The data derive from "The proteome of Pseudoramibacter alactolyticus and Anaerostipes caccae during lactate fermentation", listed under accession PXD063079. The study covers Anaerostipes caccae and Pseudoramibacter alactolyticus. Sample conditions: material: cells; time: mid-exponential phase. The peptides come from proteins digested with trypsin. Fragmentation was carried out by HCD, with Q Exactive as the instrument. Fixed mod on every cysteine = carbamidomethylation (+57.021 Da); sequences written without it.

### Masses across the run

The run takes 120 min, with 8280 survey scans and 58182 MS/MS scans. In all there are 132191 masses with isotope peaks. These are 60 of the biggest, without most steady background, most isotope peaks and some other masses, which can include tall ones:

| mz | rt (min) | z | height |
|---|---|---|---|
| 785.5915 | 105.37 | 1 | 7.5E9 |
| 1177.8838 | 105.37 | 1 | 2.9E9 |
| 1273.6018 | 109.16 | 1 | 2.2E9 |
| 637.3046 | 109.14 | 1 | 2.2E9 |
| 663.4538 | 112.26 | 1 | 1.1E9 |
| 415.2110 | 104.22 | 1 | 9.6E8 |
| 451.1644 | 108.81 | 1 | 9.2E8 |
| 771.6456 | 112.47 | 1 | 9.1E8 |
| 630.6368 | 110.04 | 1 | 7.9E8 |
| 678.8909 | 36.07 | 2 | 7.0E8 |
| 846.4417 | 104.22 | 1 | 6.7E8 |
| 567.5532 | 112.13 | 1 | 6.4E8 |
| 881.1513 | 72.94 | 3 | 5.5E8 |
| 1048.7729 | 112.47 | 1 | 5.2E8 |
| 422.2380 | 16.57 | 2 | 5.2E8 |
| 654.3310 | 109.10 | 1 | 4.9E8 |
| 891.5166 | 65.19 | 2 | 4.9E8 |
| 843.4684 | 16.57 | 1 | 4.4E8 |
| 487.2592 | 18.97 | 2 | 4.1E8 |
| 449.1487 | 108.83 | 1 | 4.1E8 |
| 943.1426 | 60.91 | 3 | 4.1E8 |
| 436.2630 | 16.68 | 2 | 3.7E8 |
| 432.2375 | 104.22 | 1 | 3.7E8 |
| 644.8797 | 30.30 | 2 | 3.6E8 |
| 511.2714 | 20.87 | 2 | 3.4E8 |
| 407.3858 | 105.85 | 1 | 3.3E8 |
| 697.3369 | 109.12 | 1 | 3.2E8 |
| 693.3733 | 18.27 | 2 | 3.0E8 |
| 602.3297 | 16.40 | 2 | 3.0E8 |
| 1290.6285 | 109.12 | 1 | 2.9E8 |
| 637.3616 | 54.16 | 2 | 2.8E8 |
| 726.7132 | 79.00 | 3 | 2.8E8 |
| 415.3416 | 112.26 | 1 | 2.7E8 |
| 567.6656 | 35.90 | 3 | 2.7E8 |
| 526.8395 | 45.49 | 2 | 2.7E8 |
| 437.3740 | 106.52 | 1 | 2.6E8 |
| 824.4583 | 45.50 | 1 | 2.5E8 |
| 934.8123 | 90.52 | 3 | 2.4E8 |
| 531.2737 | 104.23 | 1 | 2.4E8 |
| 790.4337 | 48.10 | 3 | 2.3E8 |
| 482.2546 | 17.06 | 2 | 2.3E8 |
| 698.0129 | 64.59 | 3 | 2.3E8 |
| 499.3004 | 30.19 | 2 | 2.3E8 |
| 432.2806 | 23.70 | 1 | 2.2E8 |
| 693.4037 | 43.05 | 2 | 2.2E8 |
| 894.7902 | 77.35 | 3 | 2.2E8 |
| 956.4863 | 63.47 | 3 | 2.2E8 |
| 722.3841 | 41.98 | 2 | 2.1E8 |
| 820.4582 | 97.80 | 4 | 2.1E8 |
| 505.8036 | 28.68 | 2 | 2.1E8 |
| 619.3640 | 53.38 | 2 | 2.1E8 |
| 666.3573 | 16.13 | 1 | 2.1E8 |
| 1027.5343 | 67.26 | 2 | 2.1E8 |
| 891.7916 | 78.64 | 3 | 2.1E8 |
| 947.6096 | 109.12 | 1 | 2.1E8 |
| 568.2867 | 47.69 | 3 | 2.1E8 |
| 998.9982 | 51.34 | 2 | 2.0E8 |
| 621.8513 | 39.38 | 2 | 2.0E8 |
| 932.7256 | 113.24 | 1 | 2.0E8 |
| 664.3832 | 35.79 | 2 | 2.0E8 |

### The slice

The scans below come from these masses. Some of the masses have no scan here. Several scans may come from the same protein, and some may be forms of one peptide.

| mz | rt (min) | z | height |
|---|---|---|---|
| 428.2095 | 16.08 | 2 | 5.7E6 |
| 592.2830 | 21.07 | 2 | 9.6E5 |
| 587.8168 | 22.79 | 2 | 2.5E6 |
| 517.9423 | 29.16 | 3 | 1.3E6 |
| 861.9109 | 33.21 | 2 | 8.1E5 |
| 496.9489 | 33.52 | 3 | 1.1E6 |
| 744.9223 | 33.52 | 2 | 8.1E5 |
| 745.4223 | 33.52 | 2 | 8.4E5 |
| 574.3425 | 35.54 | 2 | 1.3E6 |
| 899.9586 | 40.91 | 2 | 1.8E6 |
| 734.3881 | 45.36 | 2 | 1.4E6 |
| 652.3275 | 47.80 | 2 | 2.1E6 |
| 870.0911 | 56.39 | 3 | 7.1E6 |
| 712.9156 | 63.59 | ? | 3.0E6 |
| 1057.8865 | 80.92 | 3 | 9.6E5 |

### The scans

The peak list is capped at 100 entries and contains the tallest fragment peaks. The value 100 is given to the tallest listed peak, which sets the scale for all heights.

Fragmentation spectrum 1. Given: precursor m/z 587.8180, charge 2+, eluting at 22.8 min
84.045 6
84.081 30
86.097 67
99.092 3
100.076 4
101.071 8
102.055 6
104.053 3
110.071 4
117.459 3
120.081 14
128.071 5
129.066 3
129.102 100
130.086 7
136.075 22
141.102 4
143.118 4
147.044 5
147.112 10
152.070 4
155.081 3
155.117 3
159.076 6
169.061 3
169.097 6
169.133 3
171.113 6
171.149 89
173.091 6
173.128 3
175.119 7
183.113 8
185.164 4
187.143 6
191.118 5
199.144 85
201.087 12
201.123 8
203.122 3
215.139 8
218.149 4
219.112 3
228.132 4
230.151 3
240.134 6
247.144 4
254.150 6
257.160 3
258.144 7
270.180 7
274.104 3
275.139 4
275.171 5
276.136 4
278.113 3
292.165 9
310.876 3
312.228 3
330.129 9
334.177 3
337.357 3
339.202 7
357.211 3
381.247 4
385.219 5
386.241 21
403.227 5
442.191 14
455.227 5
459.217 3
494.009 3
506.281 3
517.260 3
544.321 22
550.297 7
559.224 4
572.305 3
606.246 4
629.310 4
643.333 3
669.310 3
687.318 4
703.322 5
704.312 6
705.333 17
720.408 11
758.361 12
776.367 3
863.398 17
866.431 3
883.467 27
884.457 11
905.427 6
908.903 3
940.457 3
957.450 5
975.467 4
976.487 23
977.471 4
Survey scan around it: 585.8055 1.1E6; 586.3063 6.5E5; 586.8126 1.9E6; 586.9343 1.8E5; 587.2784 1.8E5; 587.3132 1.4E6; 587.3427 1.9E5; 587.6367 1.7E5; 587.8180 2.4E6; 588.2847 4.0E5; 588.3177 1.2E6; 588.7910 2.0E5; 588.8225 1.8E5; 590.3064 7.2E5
Shortlist:
1. YKYGLFQQK [95%]
Protein: Alpha-1,4 glucan phosphorylase (glgP, E6MEA5)
Explained peaks: immonium Q-NH3 (84.05), immonium K-NH3 (84.08), immonium L/I (86.10), immonium Q (101.07), immonium F (120.08), y1-H2O (129.10), y1-NH3 (130.09), immonium Y (136.08), y1 (147.11), y2-H2O (257.16), y2-NH3 (258.14), b2-NH3 (275.14), y2 (275.17), b2 (292.17), int YGL (334.18), y3-H2O (385.22), y3 (403.23), b3 (455.23), y8²⁺ (506.28), y4 (550.30), y6 (720.41), y7-NH3 (866.43), y7 (883.47)

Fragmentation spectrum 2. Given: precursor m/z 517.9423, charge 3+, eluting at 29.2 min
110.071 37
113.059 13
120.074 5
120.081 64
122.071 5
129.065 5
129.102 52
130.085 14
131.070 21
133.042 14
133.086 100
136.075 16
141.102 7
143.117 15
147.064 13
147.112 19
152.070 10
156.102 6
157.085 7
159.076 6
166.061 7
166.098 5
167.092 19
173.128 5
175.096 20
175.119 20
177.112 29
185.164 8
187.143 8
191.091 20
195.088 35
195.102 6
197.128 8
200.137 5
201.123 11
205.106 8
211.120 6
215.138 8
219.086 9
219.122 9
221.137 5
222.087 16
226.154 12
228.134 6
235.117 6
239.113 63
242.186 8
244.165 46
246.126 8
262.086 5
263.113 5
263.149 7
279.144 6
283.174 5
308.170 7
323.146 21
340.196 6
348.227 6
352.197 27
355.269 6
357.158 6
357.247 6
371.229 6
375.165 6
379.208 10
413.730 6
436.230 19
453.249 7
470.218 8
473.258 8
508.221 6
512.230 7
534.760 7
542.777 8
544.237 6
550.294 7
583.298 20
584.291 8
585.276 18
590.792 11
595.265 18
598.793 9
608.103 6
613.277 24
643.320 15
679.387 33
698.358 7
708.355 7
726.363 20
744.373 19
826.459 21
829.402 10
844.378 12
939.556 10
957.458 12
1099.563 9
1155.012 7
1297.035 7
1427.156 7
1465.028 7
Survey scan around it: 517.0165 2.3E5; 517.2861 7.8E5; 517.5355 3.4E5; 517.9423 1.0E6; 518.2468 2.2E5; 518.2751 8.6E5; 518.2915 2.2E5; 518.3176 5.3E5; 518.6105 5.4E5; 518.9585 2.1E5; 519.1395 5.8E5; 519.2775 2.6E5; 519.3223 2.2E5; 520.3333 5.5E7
Shortlist:
1. THLTCLFGHQLPK [99%]
Protein: UDP-N-acetylmuramoylalanine--D-glutamate ligase (murD, E6MGC8)
Explained peaks: immonium H (110.07), immonium F (120.08), y1-H2O (129.10), y1-NH3 (130.09), immonium C(cam) (133.04), y1 (147.11), a2 (211.12), y2-H2O (226.15), b2 (239.11), y2 (244.17), int GHQ (323.15), y6²⁺ (340.20), b3 (352.20), y3 (357.25), int HQL (379.21), y7²⁺ (413.73), int GHQL (436.23), b4 (453.25), int HLTC (512.23), y9²⁺ (550.29), a5 (585.28), b5-H2O (595.27), b5 (613.28), y6 (679.39), b6-H2O (708.36), b6 (726.36), y7 (826.46), y8 (939.56), y9 (1099.56)

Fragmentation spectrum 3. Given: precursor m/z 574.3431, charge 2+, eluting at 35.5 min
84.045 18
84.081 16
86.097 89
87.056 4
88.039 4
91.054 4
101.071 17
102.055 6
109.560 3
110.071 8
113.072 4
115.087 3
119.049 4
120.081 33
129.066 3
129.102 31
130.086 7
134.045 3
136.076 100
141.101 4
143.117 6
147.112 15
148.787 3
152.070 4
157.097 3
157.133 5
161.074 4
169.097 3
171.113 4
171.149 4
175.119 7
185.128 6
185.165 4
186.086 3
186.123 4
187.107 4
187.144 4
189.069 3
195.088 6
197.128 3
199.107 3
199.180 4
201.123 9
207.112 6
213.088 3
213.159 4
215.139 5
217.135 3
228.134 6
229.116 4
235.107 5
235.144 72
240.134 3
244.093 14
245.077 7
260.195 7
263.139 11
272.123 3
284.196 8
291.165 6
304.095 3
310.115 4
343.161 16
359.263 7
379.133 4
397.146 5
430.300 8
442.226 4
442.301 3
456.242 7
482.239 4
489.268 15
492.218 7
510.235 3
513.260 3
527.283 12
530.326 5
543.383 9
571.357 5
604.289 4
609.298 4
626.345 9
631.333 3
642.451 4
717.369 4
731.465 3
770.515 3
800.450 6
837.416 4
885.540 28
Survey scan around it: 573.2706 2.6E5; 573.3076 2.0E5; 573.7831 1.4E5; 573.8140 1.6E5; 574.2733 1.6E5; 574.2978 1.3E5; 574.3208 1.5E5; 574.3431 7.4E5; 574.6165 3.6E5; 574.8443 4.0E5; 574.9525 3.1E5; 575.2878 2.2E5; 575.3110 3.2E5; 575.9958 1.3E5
Shortlist:
1. YVDQVIAVIK [95%]
Protein: Phosphoglucosamine mutase (glmM, E6MFD9)
Explained peaks: immonium Q-NH3 (84.05), immonium K-NH3 (84.08), immonium L/I (86.10), immonium D (88.04), immonium Q (101.07), y1-H2O (129.10), y1-NH3 (130.09), immonium Y (136.08), int AV-CO (143.12), y1 (147.11), int IA-CO (157.13), int AV (171.11), int IA (185.13), int VI-CO (185.17), int VI (213.16), int QV (228.13), a2 (235.14), int DQ (244.09), y2 (260.20), b2 (263.14), int VIA (284.20), int VDQ (343.16), y3 (359.26), y4 (430.30), int VDQV (442.23), int DQVI (456.24), y5 (543.38), y6 (642.45), y7 (770.52), y8 (885.54)

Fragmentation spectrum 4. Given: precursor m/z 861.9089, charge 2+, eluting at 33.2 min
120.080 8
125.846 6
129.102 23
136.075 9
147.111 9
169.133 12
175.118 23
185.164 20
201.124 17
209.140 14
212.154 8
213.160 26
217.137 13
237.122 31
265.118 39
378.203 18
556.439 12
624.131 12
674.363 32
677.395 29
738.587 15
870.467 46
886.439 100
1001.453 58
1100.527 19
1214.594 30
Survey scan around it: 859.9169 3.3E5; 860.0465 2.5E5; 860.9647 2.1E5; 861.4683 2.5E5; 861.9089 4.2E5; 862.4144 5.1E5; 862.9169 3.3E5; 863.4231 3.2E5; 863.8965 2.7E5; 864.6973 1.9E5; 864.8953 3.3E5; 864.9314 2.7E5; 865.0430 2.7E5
Shortlist:
1. TYLMNVDPDGTNINR [99%]
Protein: Phosphoglucosamine mutase (glmM, E6MFD9)
Explained peaks: immonium Y (136.08), y1 (175.12), a2 (237.12), b2 (265.12), b3 (378.20), y6 (674.36), y8 (886.44), y9 (1001.45), y10 (1100.53), y11 (1214.59)

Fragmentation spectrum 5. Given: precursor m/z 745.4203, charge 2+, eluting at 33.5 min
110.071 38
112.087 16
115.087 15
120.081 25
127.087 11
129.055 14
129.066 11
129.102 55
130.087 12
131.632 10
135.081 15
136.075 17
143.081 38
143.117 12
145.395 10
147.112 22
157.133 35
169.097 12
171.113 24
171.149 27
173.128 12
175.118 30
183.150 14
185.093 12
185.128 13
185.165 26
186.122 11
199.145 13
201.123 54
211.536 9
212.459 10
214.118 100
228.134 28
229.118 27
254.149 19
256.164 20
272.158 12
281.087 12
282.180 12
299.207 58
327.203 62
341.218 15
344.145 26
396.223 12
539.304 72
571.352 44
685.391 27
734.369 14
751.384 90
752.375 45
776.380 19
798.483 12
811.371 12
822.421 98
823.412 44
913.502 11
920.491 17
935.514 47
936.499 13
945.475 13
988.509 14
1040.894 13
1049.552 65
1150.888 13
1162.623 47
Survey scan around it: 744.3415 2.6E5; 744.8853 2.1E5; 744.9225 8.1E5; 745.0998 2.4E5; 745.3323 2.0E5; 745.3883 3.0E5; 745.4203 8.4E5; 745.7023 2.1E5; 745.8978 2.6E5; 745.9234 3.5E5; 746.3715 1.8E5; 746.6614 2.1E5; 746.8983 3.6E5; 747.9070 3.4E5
Shortlist:
1. AAAILNLAPDHLNR picked at isotope +1 [99%]
Protein: UDP-N-acetylmuramoylalanine--D-glutamate ligase (murD, E6MGC8)
Explained peaks: immonium H (110.07), immonium R-NH3 (112.09), a2 (115.09), b2 (143.08), int AI-CO (157.13), int AP (169.10), y1 (175.12), int AI (185.13), a3 (186.12), b3 (214.12), int LN (228.13), int AAI (256.16), int LAP (282.18), a4 (299.21), b4 (327.20), int ILN (341.22), int NLAP (396.22), y4 (539.30), y6 (751.38), y7 (822.42), y8 (935.51), y9 (1049.55), y10 (1162.62)

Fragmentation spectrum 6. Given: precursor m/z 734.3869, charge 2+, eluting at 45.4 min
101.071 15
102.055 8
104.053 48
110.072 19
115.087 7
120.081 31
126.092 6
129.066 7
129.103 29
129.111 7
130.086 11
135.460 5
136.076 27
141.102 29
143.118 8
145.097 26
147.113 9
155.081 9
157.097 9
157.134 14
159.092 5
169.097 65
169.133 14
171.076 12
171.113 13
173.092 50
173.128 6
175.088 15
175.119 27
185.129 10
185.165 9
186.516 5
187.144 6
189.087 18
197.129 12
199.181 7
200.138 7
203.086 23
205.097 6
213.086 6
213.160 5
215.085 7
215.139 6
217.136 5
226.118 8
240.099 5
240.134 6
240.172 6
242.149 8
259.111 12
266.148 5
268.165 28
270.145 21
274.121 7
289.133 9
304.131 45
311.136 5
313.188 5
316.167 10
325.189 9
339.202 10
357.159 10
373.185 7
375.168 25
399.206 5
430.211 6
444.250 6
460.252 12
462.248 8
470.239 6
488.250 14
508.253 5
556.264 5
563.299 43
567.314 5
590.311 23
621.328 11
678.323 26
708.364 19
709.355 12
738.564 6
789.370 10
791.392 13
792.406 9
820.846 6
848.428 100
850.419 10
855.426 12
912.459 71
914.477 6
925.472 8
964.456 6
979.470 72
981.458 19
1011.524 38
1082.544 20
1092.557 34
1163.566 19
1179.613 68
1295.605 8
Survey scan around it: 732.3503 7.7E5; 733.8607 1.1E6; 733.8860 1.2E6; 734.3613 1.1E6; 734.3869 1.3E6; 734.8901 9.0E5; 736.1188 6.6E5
Shortlist:
1. TSVPAVGFSIGFER picked at isotope +1 [99%]
Protein: Histidine--tRNA ligase (HMP0721_1328, E6MH43)
Explained peaks: immonium E (102.06), immonium F (120.08), b2-H2O (171.08), y1 (175.12), b2 (189.09), int VPA (268.17), b3-H2O (270.15), int PAVG (325.19), y4 (508.25), y11²⁺ (590.31), y5 (621.33), y6 (708.36), y7 (855.43), y8 (912.46), y9 (1011.52), y10 (1082.54), y11 (1179.61)

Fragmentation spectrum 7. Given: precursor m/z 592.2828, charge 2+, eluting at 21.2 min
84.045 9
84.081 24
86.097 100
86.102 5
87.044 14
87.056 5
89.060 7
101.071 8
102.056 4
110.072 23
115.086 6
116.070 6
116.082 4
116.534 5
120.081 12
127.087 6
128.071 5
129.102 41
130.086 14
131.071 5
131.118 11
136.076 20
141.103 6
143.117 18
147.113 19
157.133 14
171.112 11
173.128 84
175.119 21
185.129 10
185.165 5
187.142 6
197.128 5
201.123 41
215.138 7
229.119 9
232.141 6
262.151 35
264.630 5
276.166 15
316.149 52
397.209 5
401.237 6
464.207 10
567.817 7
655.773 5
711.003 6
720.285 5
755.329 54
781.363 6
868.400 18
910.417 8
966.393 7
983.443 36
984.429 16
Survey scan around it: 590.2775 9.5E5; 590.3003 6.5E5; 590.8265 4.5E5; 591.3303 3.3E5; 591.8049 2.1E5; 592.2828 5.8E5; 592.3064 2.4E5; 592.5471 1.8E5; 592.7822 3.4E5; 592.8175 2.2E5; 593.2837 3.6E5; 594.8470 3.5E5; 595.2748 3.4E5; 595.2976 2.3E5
Shortlist:
1. SLDIYQSDSR [99%]
Protein: Alpha-1,4 glucan phosphorylase (glgP, E6MEA5)
Explained peaks: immonium Q-NH3 (84.05), immonium L/I (86.10), immonium Q (101.07), immonium Y (136.08), a2 (173.13), y1 (175.12), b2 (201.12), int LD (229.12), y2 (262.15), b3 (316.15), y4 (464.21), y6 (755.33), y7 (868.40), y8 (983.44)

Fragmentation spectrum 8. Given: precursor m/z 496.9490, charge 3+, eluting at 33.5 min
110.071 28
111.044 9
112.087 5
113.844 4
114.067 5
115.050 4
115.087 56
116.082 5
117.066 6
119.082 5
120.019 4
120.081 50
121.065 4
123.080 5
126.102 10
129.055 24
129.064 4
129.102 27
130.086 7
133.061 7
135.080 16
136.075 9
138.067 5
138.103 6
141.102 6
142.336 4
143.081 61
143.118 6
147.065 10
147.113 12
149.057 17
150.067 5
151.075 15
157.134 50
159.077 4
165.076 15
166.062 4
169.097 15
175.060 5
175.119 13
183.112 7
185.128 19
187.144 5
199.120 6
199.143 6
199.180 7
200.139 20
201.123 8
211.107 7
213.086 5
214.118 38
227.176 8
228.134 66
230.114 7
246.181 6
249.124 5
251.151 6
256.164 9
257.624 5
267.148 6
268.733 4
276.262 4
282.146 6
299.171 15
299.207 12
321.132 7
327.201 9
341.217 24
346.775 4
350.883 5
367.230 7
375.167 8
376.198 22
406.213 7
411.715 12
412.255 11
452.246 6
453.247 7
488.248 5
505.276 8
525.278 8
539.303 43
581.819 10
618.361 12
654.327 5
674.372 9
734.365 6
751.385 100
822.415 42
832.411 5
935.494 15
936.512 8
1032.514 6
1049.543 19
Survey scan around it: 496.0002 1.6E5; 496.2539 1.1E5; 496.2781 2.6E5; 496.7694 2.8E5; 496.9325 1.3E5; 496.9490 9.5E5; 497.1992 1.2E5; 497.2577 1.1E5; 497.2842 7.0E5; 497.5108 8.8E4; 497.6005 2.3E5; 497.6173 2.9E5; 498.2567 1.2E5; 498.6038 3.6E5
Shortlist:
1. AAAILNLAPDHLNR [99%]
Protein: UDP-N-acetylmuramoylalanine--D-glutamate ligase (murD, E6MGC8)
Explained peaks: immonium H (110.07), immonium R-NH3 (112.09), a2 (115.09), b2 (143.08), y1 (175.12), b3 (214.12), int AAI (256.16), int NLA (299.17), a4 (299.21), b4 (327.20), int ILN (341.22), y6²⁺ (376.20), y7²⁺ (411.72), int AILN (412.26), y9²⁺ (525.28), y4 (539.30), y10²⁺ (581.82), y5 (654.33), y6-NH3 (734.37), y6 (751.39), y7 (822.42), y8 (935.49), y9-NH3 (1032.51), y9 (1049.54)

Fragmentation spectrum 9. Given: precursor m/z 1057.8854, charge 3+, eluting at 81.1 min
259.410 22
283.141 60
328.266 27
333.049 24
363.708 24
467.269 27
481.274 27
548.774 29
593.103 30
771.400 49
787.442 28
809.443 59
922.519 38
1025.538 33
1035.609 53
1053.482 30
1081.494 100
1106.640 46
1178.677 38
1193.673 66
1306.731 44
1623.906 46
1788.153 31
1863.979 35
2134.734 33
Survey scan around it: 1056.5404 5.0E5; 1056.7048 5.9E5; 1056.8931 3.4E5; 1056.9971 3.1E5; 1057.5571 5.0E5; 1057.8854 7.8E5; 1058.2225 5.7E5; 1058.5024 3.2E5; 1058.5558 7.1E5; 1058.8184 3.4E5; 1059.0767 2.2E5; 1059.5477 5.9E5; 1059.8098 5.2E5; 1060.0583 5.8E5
Shortlist: unknown

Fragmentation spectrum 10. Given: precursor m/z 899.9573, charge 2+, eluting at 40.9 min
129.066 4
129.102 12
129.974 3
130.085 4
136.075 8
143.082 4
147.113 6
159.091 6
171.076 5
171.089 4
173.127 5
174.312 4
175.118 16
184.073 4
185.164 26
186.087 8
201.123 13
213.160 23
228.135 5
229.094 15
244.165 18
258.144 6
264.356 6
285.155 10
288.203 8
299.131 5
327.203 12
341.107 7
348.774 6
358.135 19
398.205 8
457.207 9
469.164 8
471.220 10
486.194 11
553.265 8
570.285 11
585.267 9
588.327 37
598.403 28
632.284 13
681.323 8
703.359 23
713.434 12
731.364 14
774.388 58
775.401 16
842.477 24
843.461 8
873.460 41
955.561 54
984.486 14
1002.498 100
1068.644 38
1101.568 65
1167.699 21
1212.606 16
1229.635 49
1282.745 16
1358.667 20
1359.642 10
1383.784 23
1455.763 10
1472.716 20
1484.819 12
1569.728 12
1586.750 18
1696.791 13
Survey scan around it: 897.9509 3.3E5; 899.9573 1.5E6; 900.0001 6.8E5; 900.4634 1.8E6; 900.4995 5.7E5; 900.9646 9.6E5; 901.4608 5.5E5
Shortlist:
1. IVNNEQVEVADNWLR [99%]
Protein: Alpha-1,4 glucan phosphorylase (glgP, E6MEA5)
Explained peaks: immonium W (159.09), y1 (175.12), a2 (185.16), b2 (213.16), int QV (228.14), int NN (229.09), y2 (288.20), b3 (327.20), int NNE (358.14), int VNNE (457.21), int NEQV (471.22), int NNEQ (486.19), b5-NH3 (553.27), b5 (570.29), y4 (588.33), b6-NH3 (681.32), y5 (703.36), y6 (774.39), y7 (873.46), y8-H2O (984.49), y8 (1002.50), y9 (1101.57), y10-NH3 (1212.61), y10 (1229.64), y11 (1358.67), y12 (1472.72), y13-NH3 (1569.73), y13 (1586.75)
Further peaks fit a co-eluting peptide: LSNTTDVILEDVRVPK, 2+, precursor 900.00. Ions: y1 (147.11), b2 (201.12), y2 (244.17), y5 (598.40), b6 (632.28), y6 (713.43), y7 (842.48), y8 (955.56), y9 (1068.64), y12 (1383.78)

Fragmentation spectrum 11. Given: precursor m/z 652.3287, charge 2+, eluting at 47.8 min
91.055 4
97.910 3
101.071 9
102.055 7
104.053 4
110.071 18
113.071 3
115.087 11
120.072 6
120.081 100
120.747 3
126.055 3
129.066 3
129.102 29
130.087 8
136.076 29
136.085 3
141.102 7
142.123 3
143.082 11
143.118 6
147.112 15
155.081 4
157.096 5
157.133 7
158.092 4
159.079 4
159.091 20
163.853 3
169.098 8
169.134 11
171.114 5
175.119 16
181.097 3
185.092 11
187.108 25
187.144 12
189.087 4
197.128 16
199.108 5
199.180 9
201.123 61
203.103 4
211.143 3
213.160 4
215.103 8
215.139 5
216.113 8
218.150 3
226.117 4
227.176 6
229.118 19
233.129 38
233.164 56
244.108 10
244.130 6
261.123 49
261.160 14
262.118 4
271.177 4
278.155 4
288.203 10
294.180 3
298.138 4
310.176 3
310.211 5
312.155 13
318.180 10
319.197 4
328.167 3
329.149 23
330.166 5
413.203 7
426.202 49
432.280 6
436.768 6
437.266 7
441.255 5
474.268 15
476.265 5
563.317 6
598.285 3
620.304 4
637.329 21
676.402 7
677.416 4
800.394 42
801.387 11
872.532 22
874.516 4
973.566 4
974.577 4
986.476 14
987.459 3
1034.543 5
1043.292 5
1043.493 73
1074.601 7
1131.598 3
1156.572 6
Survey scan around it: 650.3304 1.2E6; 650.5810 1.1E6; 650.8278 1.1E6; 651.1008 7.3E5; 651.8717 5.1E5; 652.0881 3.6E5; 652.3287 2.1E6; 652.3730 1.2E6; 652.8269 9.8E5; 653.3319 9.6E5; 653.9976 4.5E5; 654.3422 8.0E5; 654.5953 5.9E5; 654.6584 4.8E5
Shortlist:
1. FLGWYYGELR [99%]
Protein: Phosphoglucosamine mutase (glmM, E6MFD9)
Explained peaks: immonium E (102.06), immonium F (120.08), immonium Y (136.08), y1-NH3 (158.09), immonium W (159.09), y1 (175.12), a2 (233.16), b2 (261.16), y2-NH3 (271.18), y2 (288.20), b3 (318.18), y4 (474.27), y5-NH3 (620.30), y5 (637.33), y6 (800.39), y7 (986.48), y8 (1043.49), y9 (1156.57)

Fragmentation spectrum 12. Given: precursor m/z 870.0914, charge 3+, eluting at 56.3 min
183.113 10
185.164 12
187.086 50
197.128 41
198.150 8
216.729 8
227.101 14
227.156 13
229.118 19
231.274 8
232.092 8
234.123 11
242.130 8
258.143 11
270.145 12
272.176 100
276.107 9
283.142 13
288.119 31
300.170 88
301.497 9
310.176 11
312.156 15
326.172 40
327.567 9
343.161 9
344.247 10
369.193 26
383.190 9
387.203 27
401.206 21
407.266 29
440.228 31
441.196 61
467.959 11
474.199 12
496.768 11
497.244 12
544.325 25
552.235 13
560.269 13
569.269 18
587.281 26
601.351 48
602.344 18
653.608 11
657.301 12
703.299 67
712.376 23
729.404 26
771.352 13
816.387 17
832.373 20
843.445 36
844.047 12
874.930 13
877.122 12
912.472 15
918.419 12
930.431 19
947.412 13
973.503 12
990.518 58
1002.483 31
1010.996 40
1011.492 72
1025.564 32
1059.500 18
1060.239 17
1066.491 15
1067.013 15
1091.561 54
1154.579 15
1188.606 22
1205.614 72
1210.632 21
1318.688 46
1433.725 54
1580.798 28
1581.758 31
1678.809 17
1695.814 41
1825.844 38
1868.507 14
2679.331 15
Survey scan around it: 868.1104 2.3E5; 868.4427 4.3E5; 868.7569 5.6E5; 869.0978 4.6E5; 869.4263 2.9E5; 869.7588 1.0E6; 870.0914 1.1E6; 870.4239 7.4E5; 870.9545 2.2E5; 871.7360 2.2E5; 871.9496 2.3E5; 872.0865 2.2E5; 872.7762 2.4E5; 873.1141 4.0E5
Shortlist:
1. LWSAEPVEDFDLNTFNQGHFLK picked at isotope +1 [99%]
Protein: Alpha-1,4 glucan phosphorylase (glgP, E6MEA5)
Explained peaks: int PV (197.13), int EP (227.10), int VE (229.12), a2 (272.18), int SAE (288.12), b2 (300.17), int EPV (326.17), int DLN (343.16), b3-H2O (369.19), b3 (387.20), y3 (407.27), b4-H2O (440.23), int PVED (441.20), int WSAE (474.20), y4 (544.33), b5-H2O (569.27), b5 (587.28), y5 (601.35), int PVEDFD (703.30), y6-NH3 (712.38), y6 (729.40), y7 (843.45), y8-NH3 (973.50), y8 (990.52), y17-NH3²⁺ (1002.48), y17²⁺ (1011.00), y17²⁺+i (1011.49), y18-H2O²⁺ (1066.49), y18-NH3²⁺ (1067.01), y9 (1091.56), y10 (1205.61), y11 (1318.69), y12 (1433.73), y13 (1580.80), y14-NH3 (1678.81), y14 (1695.81)

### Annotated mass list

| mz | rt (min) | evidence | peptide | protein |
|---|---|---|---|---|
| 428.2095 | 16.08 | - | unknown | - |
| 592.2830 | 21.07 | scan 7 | SLDIYQSDSR | glgP |
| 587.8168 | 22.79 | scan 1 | YKYGLFQQK | glgP |
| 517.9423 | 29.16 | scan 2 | THLTCLFGHQLPK | murD |
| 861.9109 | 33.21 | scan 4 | TYLMNVDPDGTNINR | glmM |
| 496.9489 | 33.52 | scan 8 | AAAILNLAPDHLNR | murD |
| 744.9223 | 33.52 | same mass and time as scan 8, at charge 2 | AAAILNLAPDHLNR | murD |
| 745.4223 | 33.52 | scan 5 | AAAILNLAPDHLNR picked at isotope +1 | murD |
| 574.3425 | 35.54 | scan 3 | YVDQVIAVIK | glmM |
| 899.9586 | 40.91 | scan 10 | IVNNEQVEVADNWLR | glgP |
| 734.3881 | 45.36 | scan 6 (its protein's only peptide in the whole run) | TSVPAVGFSIGFER picked at isotope +1 | Histidine--tRNA ligase (E6MH43) (rests on one peptide) |
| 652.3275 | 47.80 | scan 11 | FLGWYYGELR | glmM |
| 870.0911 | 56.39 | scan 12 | LWSAEPVEDFDLNTFNQGHFLK picked at isotope +1 | glgP |
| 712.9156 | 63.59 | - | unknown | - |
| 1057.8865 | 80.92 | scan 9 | unknown | - |

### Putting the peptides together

- Scans 1, 7, 10 and 12: 4 peptides of Alpha-1,4 glucan phosphorylase (glgP, E6MEA5). These scans cover residues 153-176, 239-260 and 717-726 of its 818 residues.
- Scans 2, 5 and 8: 2 peptides of UDP-N-acetylmuramoylalanine--D-glutamate ligase (murD, E6MGC8). These scans cover residues 54-66 and 184-197 of its 457 residues.
- Scans 3, 4 and 11: 3 peptides of Phosphoglucosamine mutase (glmM, E6MFD9). These scans cover residues 29-38, 213-227 and 446-455 of its 462 residues.